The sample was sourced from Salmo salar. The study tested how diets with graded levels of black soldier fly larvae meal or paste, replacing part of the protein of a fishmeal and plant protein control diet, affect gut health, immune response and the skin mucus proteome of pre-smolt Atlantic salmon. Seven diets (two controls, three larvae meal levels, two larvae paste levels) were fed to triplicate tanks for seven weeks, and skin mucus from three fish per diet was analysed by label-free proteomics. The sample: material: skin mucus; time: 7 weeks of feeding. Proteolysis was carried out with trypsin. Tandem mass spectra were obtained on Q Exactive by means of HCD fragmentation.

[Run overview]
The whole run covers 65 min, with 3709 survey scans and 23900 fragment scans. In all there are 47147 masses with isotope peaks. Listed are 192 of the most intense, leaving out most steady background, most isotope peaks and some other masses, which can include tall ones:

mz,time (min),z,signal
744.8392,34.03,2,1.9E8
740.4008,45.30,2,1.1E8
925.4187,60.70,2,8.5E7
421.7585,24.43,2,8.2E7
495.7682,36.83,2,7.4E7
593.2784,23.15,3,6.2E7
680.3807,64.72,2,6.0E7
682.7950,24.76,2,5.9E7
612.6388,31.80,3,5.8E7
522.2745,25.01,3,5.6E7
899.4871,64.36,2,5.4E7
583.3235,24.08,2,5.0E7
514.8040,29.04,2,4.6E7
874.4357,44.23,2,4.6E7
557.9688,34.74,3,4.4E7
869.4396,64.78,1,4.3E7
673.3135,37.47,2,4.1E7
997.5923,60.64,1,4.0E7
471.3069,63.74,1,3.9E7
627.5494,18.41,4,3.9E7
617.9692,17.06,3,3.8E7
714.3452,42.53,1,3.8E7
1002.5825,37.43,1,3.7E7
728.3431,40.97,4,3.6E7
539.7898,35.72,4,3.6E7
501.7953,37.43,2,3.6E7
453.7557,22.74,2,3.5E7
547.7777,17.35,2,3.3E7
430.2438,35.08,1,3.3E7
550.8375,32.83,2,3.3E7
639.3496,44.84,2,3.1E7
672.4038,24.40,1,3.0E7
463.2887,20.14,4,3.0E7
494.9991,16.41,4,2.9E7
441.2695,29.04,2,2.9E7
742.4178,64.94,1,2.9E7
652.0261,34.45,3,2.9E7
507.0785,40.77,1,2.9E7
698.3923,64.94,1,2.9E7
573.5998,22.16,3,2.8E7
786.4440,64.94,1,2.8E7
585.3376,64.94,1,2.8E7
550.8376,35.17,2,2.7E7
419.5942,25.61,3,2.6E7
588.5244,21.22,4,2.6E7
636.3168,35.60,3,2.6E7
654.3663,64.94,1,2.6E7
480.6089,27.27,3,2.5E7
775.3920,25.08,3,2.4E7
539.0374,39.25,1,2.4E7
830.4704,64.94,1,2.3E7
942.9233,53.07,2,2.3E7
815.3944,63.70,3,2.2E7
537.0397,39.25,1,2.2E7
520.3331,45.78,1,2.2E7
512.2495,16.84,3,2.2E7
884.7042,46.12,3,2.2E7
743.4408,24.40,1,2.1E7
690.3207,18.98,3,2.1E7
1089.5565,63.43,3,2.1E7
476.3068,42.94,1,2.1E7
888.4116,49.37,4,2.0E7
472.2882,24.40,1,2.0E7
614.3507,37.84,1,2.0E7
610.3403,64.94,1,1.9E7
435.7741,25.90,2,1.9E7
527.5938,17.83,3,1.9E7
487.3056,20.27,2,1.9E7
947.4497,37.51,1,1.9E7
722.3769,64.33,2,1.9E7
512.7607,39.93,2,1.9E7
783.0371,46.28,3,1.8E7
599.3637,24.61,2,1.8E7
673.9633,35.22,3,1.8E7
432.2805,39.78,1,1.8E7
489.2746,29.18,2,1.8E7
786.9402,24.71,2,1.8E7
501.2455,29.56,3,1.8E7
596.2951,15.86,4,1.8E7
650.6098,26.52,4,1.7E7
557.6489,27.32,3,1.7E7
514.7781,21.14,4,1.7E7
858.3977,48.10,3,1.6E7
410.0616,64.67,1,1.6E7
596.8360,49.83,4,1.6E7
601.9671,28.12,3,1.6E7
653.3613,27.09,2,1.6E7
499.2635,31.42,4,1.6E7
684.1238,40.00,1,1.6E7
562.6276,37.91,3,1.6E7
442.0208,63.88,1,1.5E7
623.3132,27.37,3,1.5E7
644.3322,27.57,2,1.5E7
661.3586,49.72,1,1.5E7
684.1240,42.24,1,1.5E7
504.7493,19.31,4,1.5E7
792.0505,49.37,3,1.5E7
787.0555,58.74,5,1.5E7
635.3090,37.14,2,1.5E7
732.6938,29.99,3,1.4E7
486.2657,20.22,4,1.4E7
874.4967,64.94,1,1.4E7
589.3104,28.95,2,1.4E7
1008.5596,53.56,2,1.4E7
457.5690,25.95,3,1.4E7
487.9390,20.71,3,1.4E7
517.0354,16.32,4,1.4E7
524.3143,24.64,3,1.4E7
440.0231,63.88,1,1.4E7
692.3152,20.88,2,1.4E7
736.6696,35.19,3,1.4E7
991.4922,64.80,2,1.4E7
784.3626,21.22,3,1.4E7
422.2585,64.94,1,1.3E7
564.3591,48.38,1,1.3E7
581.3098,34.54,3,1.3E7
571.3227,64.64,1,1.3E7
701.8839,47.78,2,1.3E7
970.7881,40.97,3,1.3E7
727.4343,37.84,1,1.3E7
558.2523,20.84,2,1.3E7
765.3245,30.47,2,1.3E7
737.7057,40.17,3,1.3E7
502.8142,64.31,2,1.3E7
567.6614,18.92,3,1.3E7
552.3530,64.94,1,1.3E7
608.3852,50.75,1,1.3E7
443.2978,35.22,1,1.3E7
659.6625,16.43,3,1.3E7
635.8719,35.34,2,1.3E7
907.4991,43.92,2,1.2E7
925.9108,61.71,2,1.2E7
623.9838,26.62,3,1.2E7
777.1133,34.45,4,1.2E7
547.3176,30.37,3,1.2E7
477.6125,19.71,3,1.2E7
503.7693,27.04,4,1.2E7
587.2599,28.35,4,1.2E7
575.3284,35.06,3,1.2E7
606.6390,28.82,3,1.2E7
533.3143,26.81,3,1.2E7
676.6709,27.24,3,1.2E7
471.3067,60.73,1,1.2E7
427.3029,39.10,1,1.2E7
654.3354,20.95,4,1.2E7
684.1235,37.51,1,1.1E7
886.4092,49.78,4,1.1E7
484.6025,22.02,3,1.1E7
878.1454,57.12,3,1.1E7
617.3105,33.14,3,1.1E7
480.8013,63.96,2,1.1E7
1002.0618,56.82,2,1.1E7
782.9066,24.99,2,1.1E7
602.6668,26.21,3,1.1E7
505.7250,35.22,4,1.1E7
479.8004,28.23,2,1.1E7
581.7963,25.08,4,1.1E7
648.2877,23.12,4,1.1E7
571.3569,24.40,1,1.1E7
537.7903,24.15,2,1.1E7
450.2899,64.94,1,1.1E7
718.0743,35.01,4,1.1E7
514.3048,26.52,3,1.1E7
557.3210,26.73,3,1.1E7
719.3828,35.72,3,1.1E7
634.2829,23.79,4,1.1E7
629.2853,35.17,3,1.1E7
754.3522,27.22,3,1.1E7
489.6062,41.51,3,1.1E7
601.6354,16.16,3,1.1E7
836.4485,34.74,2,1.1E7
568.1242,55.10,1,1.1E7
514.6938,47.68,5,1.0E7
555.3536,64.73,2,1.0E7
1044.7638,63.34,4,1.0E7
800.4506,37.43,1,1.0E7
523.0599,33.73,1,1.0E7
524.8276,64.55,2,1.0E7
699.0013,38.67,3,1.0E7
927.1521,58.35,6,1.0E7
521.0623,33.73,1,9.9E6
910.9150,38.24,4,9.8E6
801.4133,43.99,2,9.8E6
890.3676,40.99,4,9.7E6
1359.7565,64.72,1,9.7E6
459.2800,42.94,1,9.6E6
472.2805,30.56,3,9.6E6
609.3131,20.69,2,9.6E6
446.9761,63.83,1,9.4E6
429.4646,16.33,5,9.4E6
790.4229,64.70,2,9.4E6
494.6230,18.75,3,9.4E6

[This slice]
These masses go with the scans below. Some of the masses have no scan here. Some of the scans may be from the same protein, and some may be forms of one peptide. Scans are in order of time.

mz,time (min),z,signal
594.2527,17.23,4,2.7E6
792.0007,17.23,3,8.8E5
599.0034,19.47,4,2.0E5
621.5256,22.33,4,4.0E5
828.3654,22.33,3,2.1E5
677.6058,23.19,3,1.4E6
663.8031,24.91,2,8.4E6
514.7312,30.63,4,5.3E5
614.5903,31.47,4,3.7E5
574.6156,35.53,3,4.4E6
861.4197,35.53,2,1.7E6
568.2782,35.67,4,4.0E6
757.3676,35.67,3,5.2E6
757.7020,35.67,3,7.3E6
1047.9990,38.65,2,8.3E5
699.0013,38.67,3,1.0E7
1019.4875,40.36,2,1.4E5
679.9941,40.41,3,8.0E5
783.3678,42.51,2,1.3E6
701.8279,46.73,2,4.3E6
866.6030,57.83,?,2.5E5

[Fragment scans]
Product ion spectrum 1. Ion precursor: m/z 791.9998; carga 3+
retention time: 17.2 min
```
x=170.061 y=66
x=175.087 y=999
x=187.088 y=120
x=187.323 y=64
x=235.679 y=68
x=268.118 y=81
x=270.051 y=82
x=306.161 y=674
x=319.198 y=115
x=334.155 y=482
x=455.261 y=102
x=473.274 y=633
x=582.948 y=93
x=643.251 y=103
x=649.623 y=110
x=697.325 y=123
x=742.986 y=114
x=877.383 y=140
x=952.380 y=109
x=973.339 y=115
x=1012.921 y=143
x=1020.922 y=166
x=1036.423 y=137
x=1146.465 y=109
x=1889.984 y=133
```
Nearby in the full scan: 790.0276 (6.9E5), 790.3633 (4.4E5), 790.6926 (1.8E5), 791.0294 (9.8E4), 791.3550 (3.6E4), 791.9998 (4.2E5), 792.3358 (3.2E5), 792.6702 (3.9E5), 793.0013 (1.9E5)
Ranking:
* FWEDDKC(+57.02)TKQC(+57.02)EC(+57.02)NPGTAK (confidence 90%)
Assigned peaks: y3 = 319.198, y5 = 473.274, y9 = 1036.423, y17^2 = 1020.922, b2 = 334.155, y5-18 = 455.261, y10-18 = 1146.465, a2 = 306.161

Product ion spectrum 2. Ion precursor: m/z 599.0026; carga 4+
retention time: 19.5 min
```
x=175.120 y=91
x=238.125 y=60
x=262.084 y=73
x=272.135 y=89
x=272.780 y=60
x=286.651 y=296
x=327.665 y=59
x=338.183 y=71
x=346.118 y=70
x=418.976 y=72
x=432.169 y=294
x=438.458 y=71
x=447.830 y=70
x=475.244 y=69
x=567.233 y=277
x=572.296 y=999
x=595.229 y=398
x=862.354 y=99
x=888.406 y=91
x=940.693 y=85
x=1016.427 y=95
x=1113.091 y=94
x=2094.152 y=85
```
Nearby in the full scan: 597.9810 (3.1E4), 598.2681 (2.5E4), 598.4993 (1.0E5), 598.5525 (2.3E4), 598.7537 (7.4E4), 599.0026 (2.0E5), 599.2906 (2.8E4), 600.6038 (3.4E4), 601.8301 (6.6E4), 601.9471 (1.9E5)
Ranking:
* RDC(+57.02)YPTSYATC(+57.02)QGSGDPHYR as its M+2 isotope (confidence 90%)
Assigned peaks: y1 = 175.120, y2 = 338.183, y3 = 475.244, y3^2 = 238.125, y4 = 572.296, y4^2 = 286.651, y8 = 888.406, y15^3 = 567.233, b2 = 272.135, b3 = 432.169, b4 = 595.229, b7-18 = 862.354, TC(+57.02) internal = 262.084, C(+57.02)QG internal = 346.118

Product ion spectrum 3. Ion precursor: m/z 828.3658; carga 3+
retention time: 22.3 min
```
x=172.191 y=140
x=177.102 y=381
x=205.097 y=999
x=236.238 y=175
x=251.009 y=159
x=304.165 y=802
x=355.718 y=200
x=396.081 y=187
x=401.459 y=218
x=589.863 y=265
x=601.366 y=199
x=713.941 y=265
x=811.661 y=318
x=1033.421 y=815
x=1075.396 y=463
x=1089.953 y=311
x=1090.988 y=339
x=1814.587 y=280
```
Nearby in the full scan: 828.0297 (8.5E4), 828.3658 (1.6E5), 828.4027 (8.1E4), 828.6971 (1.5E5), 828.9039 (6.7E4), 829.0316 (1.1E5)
Ranking:
* GFVLSGDKC(+57.02)VSKESC(+57.02)GC(+57.02)SYEGR as its M+1 isotope (confidence 60%)
* none of these (confidence 40%)
Assigned peaks: y9 = 1075.396, y18^2 = 1033.421, b2 = 205.097, b3 = 304.165, a2 = 177.102

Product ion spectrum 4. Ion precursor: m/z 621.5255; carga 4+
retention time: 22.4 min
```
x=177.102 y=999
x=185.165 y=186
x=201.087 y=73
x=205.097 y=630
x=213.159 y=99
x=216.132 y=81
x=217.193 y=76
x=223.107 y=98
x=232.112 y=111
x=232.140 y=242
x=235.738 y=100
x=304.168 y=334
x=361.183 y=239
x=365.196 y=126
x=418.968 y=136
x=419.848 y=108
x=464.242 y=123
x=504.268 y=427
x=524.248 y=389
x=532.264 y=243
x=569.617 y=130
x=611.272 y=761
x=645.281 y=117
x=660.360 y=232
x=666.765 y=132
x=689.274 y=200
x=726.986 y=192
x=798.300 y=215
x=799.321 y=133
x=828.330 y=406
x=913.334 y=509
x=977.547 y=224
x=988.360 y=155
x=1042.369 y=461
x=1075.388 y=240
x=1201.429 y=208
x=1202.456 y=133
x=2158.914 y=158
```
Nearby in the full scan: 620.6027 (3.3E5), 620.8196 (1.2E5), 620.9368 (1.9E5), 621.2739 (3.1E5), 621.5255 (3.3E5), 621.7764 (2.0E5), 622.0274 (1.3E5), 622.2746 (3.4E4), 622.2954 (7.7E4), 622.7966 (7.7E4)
Ranking:
* GFVLSGDKC(+57.02)VSKESC(+57.02)GC(+57.02)SYEGR as its M+1 isotope (confidence 99%)
Assigned peaks: y2 = 232.140, y3 = 361.183, y4 = 524.248, y5 = 611.272, y7 = 828.330, y8 = 988.360, y9 = 1075.388, y11^2 = 666.765, y18^3 = 689.274, y19^3 = 726.986, b2 = 205.097, b3 = 304.168, b10^2 = 532.264, a2 = 177.102, VL-28 internal = 185.165, VL internal = 213.159, SK internal = 216.132

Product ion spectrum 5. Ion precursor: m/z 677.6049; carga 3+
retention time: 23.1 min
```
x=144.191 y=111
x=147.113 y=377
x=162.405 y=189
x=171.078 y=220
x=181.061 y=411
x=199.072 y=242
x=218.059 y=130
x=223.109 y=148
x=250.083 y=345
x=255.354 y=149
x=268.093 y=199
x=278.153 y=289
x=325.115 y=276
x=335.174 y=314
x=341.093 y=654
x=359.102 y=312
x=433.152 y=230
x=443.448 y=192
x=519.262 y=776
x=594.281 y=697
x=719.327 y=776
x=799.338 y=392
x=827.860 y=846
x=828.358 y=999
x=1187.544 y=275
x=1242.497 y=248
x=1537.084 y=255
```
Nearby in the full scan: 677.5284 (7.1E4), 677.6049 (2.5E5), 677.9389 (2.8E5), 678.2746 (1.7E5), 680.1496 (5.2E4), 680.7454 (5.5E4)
Ranking:
* ESC(+57.02)GC(+57.02)SYEGRYYPSGMK (confidence 99%)
Assigned peaks: y1 = 147.113, y2 = 278.153, y3 = 335.174, y5 = 519.262, y10 = 1187.544, y10^2 = 594.281, y12^2 = 719.327, y13^2 = 799.338, y14^2 = 827.860, y7-17 = 828.358, b2-18 = 199.072, b3-18 = 359.102, C(+57.02)G internal = 218.059

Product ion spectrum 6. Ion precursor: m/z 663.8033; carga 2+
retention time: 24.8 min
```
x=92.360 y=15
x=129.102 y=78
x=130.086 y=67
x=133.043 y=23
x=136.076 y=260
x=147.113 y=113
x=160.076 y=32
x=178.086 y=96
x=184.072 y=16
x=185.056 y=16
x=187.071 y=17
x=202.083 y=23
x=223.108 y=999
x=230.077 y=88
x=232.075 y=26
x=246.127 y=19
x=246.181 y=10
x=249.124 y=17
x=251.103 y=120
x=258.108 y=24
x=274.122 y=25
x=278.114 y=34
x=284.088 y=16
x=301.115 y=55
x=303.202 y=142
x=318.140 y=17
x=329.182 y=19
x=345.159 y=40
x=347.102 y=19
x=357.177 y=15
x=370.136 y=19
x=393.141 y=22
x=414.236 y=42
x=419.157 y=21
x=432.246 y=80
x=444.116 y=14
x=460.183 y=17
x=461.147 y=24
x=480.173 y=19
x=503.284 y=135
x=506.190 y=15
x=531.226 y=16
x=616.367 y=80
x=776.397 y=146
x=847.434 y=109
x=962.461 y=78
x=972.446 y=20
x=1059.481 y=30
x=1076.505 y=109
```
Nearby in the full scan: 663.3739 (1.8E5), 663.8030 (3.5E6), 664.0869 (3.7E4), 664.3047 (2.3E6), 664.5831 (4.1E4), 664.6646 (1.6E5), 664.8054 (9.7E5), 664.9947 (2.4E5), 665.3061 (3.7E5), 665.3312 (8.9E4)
Ranking:
* SYNDAC(+57.02)LAEGVK (confidence 99%)
Assigned peaks: y1 = 147.113, y2 = 246.181, y3 = 303.202, y4 = 432.246, y5 = 503.284, y6 = 616.367, y7 = 776.397, y8 = 847.434, y9 = 962.461, y10 = 1076.505, b2 = 251.103, b4 = 480.173, y1-18 = 129.102, y1-17 = 130.086, y4-18 = 414.236, y10-17 = 1059.481, a2 = 223.108, DA internal = 187.071, ND-28 internal = 202.083, ND internal = 230.077, AC(+57.02) internal = 232.075, C(+57.02)L-28 internal = 246.127, AEG internal = 258.108, C(+57.02)L internal = 274.122, YN internal = 278.114, NDA internal = 301.115, AC(+57.02)L internal = 345.159, DAC(+57.02) internal = 347.102, AEGV internal = 357.177, YND internal = 393.141, DAC(+57.02)L internal = 460.183, NDAC(+57.02) internal = 461.147, C(cam) immonium = 133.043, Y immonium = 136.076

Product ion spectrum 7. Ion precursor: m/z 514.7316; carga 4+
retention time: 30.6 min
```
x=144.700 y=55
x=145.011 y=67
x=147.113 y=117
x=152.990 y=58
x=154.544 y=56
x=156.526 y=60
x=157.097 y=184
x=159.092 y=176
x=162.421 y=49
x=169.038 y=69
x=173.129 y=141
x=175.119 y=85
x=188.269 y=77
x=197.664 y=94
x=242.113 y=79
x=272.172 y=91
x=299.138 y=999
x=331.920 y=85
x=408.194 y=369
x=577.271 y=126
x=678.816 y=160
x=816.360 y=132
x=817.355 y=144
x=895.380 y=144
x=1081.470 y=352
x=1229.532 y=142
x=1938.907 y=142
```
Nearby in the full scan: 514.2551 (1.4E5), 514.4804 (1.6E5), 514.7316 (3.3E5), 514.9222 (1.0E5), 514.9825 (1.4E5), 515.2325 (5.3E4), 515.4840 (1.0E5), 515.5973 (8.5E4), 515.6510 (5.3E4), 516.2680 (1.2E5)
Ranking:
* YYPSGMKFWEDDKC(+57.02)TK as its M+1 isotope (confidence 90%)
Assigned peaks: y1 = 147.113, y3 = 408.194, y7 = 895.380, y7^3 = 299.138, y8 = 1081.470, y10^2 = 678.816, y13^2 = 816.360, PSG internal = 242.113, W immonium = 159.092

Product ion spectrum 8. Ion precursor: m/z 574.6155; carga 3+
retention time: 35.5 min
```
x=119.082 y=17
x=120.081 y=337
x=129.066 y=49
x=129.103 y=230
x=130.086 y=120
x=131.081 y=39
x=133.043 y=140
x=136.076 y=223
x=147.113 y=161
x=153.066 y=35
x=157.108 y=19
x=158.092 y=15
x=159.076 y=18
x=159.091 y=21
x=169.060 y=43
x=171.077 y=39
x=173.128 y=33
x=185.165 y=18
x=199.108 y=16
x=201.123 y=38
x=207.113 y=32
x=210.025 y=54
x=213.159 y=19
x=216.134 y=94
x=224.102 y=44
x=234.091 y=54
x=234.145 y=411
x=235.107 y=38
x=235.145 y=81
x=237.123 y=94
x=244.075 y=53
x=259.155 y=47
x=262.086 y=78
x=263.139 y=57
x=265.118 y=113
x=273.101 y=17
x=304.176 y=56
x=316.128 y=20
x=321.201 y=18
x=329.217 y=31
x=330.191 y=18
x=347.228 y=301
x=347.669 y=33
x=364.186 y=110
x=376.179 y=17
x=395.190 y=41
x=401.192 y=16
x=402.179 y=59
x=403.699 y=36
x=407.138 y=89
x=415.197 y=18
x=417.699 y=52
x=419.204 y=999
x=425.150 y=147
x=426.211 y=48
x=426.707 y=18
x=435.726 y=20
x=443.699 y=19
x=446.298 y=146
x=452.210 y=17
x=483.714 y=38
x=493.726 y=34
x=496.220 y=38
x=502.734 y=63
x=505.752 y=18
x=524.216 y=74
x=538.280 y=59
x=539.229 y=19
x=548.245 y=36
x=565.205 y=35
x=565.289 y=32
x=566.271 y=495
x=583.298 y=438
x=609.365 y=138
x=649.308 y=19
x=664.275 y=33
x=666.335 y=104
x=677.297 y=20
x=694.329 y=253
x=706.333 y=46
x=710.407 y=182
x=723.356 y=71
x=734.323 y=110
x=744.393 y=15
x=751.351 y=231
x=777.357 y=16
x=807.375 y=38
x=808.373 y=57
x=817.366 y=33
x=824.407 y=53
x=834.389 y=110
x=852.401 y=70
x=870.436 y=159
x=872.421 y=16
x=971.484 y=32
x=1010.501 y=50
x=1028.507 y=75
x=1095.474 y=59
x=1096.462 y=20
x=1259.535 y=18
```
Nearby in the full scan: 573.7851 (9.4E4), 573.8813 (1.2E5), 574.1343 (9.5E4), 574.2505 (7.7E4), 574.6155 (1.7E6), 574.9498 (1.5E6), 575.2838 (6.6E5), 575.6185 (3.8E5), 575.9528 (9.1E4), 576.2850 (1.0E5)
Ranking:
* RFDFQGTC(+57.02)TYVLSK (confidence 99%)
Assigned peaks: y1 = 147.113, y2 = 234.145, y3 = 347.228, y4 = 446.298, y5 = 609.365, y6 = 710.407, y7 = 870.436, y7^2 = 435.726, y8 = 971.484, y9 = 1028.507, b2 = 304.176, b3 = 419.204, b4 = 566.271, b5 = 694.329, b5^2 = 347.669, b6 = 751.351, b6^2 = 376.179, b7 = 852.401, b7^2 = 426.707, y1-18 = 129.103, y1-17 = 130.086, y2-18 = 216.134, y3-18 = 329.217, y9-18 = 1010.501, y9-18^2 = 505.752, b3-18 = 401.192, b3-17 = 402.179, b5-17 = 677.297, b6-17 = 734.323, b7-18 = 834.389, b7-18^2 = 417.699, b9-18 = 1095.474, a4 = 538.280, a5 = 666.335, a6 = 723.356, a7 = 824.407, GT-28 internal = 131.081, GT internal = 159.076, LS-28 internal = 173.128, VL-28 internal = 185.165, LS internal = 201.123, VL internal = 213.159, TC(+57.02)-28 internal = 234.091, YV-28 internal = 235.145, TY-28 internal = 237.123, TC(+57.02)-18 internal = 244.075, TC(+57.02) internal = 262.086, YV internal = 263.139, TY internal = 265.118, TYV internal = 364.186, C(+57.02)TY-18 internal = 407.138, C(+57.02)TY internal = 425.150, C(+57.02)TYV internal = 524.216, F immonium = 120.081, C(cam) immonium = 133.043, Y immonium = 136.076

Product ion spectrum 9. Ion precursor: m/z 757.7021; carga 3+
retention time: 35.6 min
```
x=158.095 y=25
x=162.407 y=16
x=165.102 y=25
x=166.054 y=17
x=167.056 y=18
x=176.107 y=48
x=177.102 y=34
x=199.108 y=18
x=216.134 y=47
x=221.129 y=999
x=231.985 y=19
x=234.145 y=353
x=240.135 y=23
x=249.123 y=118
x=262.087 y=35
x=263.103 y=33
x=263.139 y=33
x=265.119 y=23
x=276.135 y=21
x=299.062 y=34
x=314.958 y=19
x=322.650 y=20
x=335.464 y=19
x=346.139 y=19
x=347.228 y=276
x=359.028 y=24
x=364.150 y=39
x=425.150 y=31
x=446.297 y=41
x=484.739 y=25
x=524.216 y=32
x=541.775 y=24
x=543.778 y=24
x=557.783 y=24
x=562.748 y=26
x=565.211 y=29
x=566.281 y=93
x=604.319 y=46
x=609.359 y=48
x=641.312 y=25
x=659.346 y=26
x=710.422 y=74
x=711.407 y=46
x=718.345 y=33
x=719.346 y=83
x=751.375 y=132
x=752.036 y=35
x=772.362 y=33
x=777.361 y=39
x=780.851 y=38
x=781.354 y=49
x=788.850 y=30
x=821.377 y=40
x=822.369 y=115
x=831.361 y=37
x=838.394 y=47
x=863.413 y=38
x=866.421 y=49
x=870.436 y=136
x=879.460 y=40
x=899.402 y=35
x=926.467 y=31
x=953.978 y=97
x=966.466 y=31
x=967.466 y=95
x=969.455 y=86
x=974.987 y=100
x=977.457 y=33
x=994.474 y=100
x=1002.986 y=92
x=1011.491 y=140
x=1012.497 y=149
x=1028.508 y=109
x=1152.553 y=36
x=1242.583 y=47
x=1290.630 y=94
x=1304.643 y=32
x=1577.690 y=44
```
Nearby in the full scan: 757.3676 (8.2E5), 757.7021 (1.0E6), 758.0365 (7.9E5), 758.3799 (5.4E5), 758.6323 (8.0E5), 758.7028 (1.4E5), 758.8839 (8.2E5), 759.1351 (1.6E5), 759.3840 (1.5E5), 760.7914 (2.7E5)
Ranking:
* TFDGKRFDFQGTC(+57.02)TYVLSK as its M+1 isotope (confidence 99%)
Assigned peaks: y2 = 234.145, y3 = 347.228, y4 = 446.297, y5 = 609.359, y7 = 870.436, y9 = 1028.508, y16^2 = 953.978, y17^2 = 1011.491, b2 = 249.123, b3 = 364.150, b8 = 967.466, b10 = 1242.583, b13^2 = 780.851, b14^2 = 831.361, y2-18 = 216.134, y17-17^2 = 1002.986, b3-18 = 346.139, b11-18^2 = 641.312, b14-18^2 = 822.369, a2 = 221.129, parent-18^3 = 751.375, TC(+57.02) internal = 262.087, FD internal = 263.103, YV internal = 263.139, TY internal = 265.119, FQ internal = 276.135, C(+57.02)TY internal = 425.150, C(+57.02)TYV internal = 524.216, b13^2 isotope = 781.354

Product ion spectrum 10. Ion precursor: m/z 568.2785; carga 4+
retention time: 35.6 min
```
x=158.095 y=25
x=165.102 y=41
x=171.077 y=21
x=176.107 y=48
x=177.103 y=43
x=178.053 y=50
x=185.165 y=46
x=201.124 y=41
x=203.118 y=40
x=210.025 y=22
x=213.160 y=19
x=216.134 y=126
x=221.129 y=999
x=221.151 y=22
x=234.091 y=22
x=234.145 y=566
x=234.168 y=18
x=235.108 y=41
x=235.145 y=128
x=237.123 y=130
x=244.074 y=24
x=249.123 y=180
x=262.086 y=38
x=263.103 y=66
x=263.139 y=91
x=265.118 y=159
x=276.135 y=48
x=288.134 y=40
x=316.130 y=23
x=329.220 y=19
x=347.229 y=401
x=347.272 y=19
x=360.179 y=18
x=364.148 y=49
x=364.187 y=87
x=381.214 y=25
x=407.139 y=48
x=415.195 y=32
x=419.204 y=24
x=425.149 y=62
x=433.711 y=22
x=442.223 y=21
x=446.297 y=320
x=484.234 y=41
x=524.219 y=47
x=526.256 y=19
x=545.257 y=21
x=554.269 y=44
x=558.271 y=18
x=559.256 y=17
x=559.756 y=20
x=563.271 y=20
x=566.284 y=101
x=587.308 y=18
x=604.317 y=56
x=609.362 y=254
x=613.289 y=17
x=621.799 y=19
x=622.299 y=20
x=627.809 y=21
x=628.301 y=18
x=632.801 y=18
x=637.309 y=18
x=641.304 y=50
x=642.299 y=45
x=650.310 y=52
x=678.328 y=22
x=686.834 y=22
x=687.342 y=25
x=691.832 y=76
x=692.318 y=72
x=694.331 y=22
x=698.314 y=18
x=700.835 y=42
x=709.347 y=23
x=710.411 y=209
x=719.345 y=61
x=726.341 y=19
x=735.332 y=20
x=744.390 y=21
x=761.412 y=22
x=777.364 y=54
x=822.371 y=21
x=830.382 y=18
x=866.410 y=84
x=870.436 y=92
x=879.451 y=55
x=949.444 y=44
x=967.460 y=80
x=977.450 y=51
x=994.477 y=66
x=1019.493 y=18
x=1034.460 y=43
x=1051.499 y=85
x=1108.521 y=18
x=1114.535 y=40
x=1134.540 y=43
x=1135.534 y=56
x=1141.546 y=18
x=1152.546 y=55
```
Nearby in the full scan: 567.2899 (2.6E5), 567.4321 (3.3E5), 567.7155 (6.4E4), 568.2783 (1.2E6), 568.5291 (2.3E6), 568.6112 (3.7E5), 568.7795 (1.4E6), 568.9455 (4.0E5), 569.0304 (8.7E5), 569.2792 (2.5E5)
Relative to scan 8, this peptide measures about 548.26 Da heavier. The peaks in common include scan 8's y2, y3, y4, y5, y6 and y7. Shifted by that mass, divided by the ion's charge: that scan's b3 to 967.460 (b8 here), b4 to 1114.535 (b9 here), b5^2 to 621.799 (b10^2 here), b6^2 to 650.310 (b11^2 here), b7^2 to 700.835 (b12^2 here).
Ranking:
* TFDGKRFDFQGTC(+57.02)TYVLSK (confidence 99%)
Assigned peaks: y2 = 234.145, y3 = 347.229, y4 = 446.297, y5 = 609.362, y6 = 710.411, y7 = 870.436, b2 = 249.123, b3 = 364.148, b8 = 967.460, b8^2 = 484.234, b9 = 1114.535, b10^2 = 621.799, b11^2 = 650.310, b12^2 = 700.835, y2-18 = 216.134, y3-18 = 329.220, b8-18 = 949.444, b10-17^2 = 613.289, b11-18^2 = 641.304, b12-18^2 = 691.832, b12-17^2 = 692.318, b14-18^2 = 822.371, a2 = 221.129, VL-28 internal = 185.165, LS internal = 201.124, VL internal = 213.160, TC(+57.02)-28 internal = 234.091, FD-28 internal = 235.108, YV-28 internal = 235.145, TY-28 internal = 237.123, TC(+57.02)-18 internal = 244.074, TC(+57.02) internal = 262.086, FD internal = 263.103, YV internal = 263.139, TY internal = 265.118, FQ internal = 276.135, TYV internal = 364.187, C(+57.02)TY-18 internal = 407.139, RFD internal = 419.204, C(+57.02)TY internal = 425.149, C(+57.02)TYV internal = 524.219, b10^2 isotope = 622.299

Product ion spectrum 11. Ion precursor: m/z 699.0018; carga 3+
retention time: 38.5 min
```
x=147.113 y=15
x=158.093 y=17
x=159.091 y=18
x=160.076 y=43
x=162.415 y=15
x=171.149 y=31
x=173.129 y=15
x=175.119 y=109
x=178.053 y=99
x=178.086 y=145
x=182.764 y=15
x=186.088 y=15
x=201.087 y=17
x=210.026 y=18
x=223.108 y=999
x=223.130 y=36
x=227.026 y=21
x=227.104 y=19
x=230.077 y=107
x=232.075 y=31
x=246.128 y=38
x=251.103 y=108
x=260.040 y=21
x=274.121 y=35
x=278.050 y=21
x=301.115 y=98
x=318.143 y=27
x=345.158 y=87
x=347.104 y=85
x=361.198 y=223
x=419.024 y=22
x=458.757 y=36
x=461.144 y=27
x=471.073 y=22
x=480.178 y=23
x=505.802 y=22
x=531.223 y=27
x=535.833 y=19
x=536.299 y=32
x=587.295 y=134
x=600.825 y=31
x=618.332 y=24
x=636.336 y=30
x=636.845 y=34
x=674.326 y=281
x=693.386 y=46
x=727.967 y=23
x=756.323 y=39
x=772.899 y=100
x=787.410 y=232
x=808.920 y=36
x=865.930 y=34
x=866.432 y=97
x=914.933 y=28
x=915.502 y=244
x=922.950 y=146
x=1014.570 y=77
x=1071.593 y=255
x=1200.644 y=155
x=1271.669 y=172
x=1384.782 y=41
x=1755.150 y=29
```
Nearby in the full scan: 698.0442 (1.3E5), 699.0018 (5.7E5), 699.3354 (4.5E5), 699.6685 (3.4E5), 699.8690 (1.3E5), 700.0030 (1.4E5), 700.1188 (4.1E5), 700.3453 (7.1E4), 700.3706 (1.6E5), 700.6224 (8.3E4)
Compared with scan 6, this peptide measures about 768.39 Da heavier. Recurring here: scan 6's b2 and b4. Shifted by that mass: that scan's y1 to 915.502 (y7 here), y2 to 1014.570 (y8 here), y3 to 1071.593 (y9 here), y4 to 1200.644 (y10 here), y5 to 1271.669 (y11 here).
Ranking:
* SYNDAC(+57.02)LAEGVKISPEWR (confidence 99%)
Assigned peaks: y1 = 175.119, y2 = 361.198, y4 = 587.295, y5 = 674.326, y6 = 787.410, y7 = 915.502, y8 = 1014.570, y9 = 1071.593, y9^2 = 536.299, y10 = 1200.644, y10^2 = 600.825, y11 = 1271.669, y11^2 = 636.336, y13^2 = 772.899, y15^2 = 865.930, y16^2 = 922.950, b2 = 251.103, b4 = 480.178, y1-17 = 158.093, a2 = 223.108, AE internal = 201.087, PE internal = 227.104, ND internal = 230.077, AC(+57.02) internal = 232.075, C(+57.02)L-28 internal = 246.128, C(+57.02)L internal = 274.121, NDA internal = 301.115, AC(+57.02)L internal = 345.158, DAC(+57.02) internal = 347.104, NDAC(+57.02) internal = 461.144, W immonium = 159.091

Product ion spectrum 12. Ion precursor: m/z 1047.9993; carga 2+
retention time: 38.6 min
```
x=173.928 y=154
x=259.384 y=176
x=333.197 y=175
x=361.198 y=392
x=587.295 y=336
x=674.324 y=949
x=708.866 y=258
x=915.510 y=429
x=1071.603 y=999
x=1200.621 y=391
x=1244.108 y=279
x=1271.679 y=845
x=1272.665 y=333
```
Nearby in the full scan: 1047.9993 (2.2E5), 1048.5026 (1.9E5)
The same neutral mass as scan 11, in a different charge state and at about the same time. Shared peaks include scan 11's y2, y4, y5, y7, y9, y10 and y11.
Ranking:
* SYNDAC(+57.02)LAEGVKISPEWR (confidence 90%)
Assigned peaks: y2 = 361.198, y4 = 587.295, y5 = 674.324, y7 = 915.510, y9 = 1071.603, y10 = 1200.621, y11 = 1271.679

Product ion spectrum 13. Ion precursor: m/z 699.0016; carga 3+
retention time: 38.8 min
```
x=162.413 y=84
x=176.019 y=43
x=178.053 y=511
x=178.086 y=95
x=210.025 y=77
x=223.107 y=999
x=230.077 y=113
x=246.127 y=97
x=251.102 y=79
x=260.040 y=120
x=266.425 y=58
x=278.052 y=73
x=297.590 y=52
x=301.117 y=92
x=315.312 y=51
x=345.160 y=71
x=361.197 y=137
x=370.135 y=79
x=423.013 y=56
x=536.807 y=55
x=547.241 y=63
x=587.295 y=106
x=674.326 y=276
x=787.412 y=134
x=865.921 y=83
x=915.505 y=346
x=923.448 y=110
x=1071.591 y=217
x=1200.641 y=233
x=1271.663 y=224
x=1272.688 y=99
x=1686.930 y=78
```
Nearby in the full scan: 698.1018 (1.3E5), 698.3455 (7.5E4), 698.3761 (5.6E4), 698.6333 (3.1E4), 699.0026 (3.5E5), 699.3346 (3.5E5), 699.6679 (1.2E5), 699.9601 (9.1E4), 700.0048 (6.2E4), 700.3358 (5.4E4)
The same precursor as scan 11 and at about the same time. Shared peaks include that scan's y4, y5, y6, y7, y9, y10, y11 and y15^2.
Ranking:
* SYNDAC(+57.02)LAEGVKISPEWR (confidence 99%)
Assigned peaks: y2 = 361.197, y4 = 587.295, y5 = 674.326, y6 = 787.412, y7 = 915.505, y9 = 1071.591, y10 = 1200.641, y11 = 1271.663, y15^2 = 865.921, b2 = 251.102, a2 = 223.107, ND internal = 230.077, AC(+57.02)L internal = 345.160

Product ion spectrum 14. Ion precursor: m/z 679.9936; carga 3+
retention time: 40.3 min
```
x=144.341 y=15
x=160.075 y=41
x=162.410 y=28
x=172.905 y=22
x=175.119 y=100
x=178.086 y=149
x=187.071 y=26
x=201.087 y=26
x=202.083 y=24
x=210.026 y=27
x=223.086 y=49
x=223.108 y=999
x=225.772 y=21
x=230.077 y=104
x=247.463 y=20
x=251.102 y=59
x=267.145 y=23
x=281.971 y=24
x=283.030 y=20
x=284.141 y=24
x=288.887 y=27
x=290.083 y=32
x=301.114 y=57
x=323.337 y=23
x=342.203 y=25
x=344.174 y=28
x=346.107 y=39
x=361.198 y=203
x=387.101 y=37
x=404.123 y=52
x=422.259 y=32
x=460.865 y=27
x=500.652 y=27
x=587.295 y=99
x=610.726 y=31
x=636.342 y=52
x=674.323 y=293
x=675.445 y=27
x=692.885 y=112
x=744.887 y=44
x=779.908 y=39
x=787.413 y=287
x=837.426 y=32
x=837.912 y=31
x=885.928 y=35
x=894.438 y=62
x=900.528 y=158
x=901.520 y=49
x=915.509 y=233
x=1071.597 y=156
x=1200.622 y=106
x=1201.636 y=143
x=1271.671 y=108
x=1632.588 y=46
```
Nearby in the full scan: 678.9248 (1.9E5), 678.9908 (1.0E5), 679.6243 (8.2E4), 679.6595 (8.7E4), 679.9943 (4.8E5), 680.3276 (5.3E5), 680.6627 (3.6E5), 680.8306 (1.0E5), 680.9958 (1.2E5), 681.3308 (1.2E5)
Compared with scan 13, this peptide measures about 57.02 Da lighter. Recurring here: that scan's y2, y4, y5, y6, y7, y9, y10 and y11. Moved by the same mass, divided by the ion's charge: that scan's y15^2 to 837.426.
Ranking:
* SYNDACLAEGVKISPEWR (confidence 99%)
Assigned peaks: y1 = 175.119, y2 = 361.198, y4 = 587.295, y5 = 674.323, y6 = 787.413, y7 = 915.509, y9 = 1071.597, y10 = 1200.622, y11 = 1271.671, y11^2 = 636.342, y12^2 = 692.885, y14^2 = 779.908, y15^2 = 837.426, y16^2 = 894.438, b2 = 251.102, y2-17 = 344.174, y16-17^2 = 885.928, a2 = 223.108, DA internal = 187.071, AE internal = 201.087, ND-28 internal = 202.083, ND internal = 230.077, DAC internal = 290.083, NDA internal = 301.114, NDAC internal = 404.123

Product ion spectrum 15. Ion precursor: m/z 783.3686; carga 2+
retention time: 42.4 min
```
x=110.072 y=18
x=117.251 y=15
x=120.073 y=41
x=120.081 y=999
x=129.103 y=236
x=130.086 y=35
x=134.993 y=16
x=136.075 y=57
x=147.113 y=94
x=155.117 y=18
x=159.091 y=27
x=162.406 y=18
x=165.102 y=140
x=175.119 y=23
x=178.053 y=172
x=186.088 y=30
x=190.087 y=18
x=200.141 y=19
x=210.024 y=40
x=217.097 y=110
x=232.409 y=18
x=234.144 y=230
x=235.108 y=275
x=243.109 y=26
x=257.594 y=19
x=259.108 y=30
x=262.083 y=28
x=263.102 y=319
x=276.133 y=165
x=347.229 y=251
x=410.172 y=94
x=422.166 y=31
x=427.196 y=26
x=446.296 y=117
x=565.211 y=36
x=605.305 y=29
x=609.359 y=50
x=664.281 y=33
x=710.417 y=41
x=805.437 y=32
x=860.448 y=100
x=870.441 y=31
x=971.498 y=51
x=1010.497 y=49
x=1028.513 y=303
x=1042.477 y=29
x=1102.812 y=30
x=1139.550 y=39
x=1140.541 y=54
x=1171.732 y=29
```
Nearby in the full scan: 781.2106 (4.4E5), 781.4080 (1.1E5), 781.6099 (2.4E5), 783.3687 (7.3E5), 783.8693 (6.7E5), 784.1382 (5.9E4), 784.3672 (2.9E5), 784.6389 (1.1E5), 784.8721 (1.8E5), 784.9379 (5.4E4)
Against scan 8, the neutral mass is about 156.10 Da lighter. Shared peaks include scan 8's y2, y3, y4, y5, y6, y7, y8 and y9. Shifted by that mass: scan 8's b3 to 263.102 (b2 here), b4 to 410.172 (b3 here).
Ranking:
* FDFQGTC(+57.02)TYVLSK (confidence 99%)
Assigned peaks: y1 = 147.113, y2 = 234.144, y3 = 347.229, y4 = 446.296, y5 = 609.359, y6 = 710.417, y7 = 870.441, y8 = 971.498, y9 = 1028.513, b2 = 263.102, b3 = 410.172, y1-18 = 129.103, y1-17 = 130.086, y9-18 = 1010.497, y10-17 = 1139.550, a2 = 235.108, QG internal = 186.088, TC(+57.02) internal = 262.083, FQ internal = 276.133, F immonium = 120.081, Y immonium = 136.075

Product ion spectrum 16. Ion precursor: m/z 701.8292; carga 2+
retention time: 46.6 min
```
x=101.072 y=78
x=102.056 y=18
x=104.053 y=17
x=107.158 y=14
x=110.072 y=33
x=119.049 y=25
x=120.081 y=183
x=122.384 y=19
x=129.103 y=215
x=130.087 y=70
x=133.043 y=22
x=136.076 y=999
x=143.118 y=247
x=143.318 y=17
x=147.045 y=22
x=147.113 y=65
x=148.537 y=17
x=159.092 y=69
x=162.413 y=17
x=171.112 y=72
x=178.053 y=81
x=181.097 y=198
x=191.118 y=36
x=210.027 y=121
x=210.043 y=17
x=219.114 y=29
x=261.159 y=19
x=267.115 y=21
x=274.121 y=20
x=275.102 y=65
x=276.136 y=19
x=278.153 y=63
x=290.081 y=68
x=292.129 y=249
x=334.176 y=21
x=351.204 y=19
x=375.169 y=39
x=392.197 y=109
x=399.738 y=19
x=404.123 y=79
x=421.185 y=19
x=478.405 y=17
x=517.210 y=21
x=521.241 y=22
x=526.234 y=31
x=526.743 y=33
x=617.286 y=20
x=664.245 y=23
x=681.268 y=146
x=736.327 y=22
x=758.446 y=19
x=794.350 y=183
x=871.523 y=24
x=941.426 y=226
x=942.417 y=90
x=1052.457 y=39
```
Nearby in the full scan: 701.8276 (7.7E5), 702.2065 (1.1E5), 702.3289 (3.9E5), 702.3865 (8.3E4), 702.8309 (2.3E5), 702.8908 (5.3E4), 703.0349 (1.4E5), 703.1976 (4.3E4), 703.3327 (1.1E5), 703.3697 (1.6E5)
Ranking:
* GIYQFLC(+57.02)ENMK (confidence 99%)
Assigned peaks: y1 = 147.113, y2 = 278.153, y3 = 392.197, y4 = 521.241, y5 = 681.268, y6 = 794.350, y7 = 941.426, b2 = 171.112, b3 = 334.176, y1-18 = 129.103, y1-17 = 130.087, y3-17 = 375.169, y5-17 = 664.245, y8-17 = 1052.457, y8-18^2 = 526.234, a2 = 143.118, FL internal = 261.159, LC(+57.02) internal = 274.121, QF internal = 276.136, C(+57.02)E internal = 290.081, YQ internal = 292.129, C(+57.02)EN internal = 404.123, LC(+57.02)EN internal = 517.210, Q immonium = 101.072, E immonium = 102.056, M immonium = 104.053, F immonium = 120.081, C(cam) immonium = 133.043, Y immonium = 136.076

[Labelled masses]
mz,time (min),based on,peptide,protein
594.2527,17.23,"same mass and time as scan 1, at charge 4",FWEDDKC(+57.02)TKQC(+57.02)EC(+57.02)NPGTAK,LOW QUALITY PROTEIN: IgGFc-binding protein (A0ABM3ECM6)
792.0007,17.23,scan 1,FWEDDKC(+57.02)TKQC(+57.02)EC(+57.02)NPGTAK,LOW QUALITY PROTEIN: IgGFc-binding protein (A0ABM3ECM6)
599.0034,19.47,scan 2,RDC(+57.02)YPTSYATC(+57.02)QGSGDPHYR as its M+2 isotope,LOW QUALITY PROTEIN: IgGFc-binding protein (A0ABM3ECM6)
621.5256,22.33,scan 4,GFVLSGDKC(+57.02)VSKESC(+57.02)GC(+57.02)SYEGR as its M+1 isotope,LOW QUALITY PROTEIN: IgGFc-binding protein (A0ABM3ECM6)
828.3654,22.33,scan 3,GFVLSGDKC(+57.02)VSKESC(+57.02)GC(+57.02)SYEGR as its M+1 isotope (uncertain),"LOW QUALITY PROTEIN: IgGFc-binding protein (A0ABM3ECM6), if the peptide is right"
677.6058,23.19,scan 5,ESC(+57.02)GC(+57.02)SYEGRYYPSGMK,LOW QUALITY PROTEIN: IgGFc-binding protein (A0ABM3ECM6)
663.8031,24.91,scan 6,SYNDAC(+57.02)LAEGVK,LOW QUALITY PROTEIN: IgGFc-binding protein (A0ABM3ECM6)
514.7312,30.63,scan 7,YYPSGMKFWEDDKC(+57.02)TK as its M+1 isotope,LOW QUALITY PROTEIN: IgGFc-binding protein (A0ABM3ECM6)
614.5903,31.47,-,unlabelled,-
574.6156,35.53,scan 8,RFDFQGTC(+57.02)TYVLSK,LOW QUALITY PROTEIN: IgGFc-binding protein (A0ABM3ECM6)
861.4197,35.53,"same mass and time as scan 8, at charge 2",RFDFQGTC(+57.02)TYVLSK,LOW QUALITY PROTEIN: IgGFc-binding protein (A0ABM3ECM6)
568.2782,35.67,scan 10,TFDGKRFDFQGTC(+57.02)TYVLSK,LOW QUALITY PROTEIN: IgGFc-binding protein (A0ABM3ECM6)
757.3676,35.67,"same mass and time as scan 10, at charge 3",TFDGKRFDFQGTC(+57.02)TYVLSK,LOW QUALITY PROTEIN: IgGFc-binding protein (A0ABM3ECM6)
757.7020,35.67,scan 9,TFDGKRFDFQGTC(+57.02)TYVLSK as its M+1 isotope,LOW QUALITY PROTEIN: IgGFc-binding protein (A0ABM3ECM6)
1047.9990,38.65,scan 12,SYNDAC(+57.02)LAEGVKISPEWR,LOW QUALITY PROTEIN: IgGFc-binding protein (A0ABM3ECM6)
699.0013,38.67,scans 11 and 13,SYNDAC(+57.02)LAEGVKISPEWR,LOW QUALITY PROTEIN: IgGFc-binding protein (A0ABM3ECM6)
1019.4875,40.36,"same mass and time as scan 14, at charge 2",SYNDACLAEGVKISPEWR,LOW QUALITY PROTEIN: IgGFc-binding protein (A0ABM3ECM6)
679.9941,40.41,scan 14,SYNDACLAEGVKISPEWR,LOW QUALITY PROTEIN: IgGFc-binding protein (A0ABM3ECM6)
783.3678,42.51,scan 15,FDFQGTC(+57.02)TYVLSK,LOW QUALITY PROTEIN: IgGFc-binding protein (A0ABM3ECM6)
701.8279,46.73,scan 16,GIYQFLC(+57.02)ENMK,LOW QUALITY PROTEIN: IgGFc-binding protein (A0ABM3ECM6)
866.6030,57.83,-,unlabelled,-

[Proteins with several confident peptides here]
- Scans 1, 2, 4, 5, 6, 7, 8, 9, 10, 11, 12, 13, 14, 15 and 16: 11 peptides of LOW QUALITY PROTEIN: IgGFc-binding protein (LOC106595311, A0ABM3ECM6). These scans cover residues 618-646, 694-741 and 762-800 of its 5912 residues. Scan 3 may belong here too.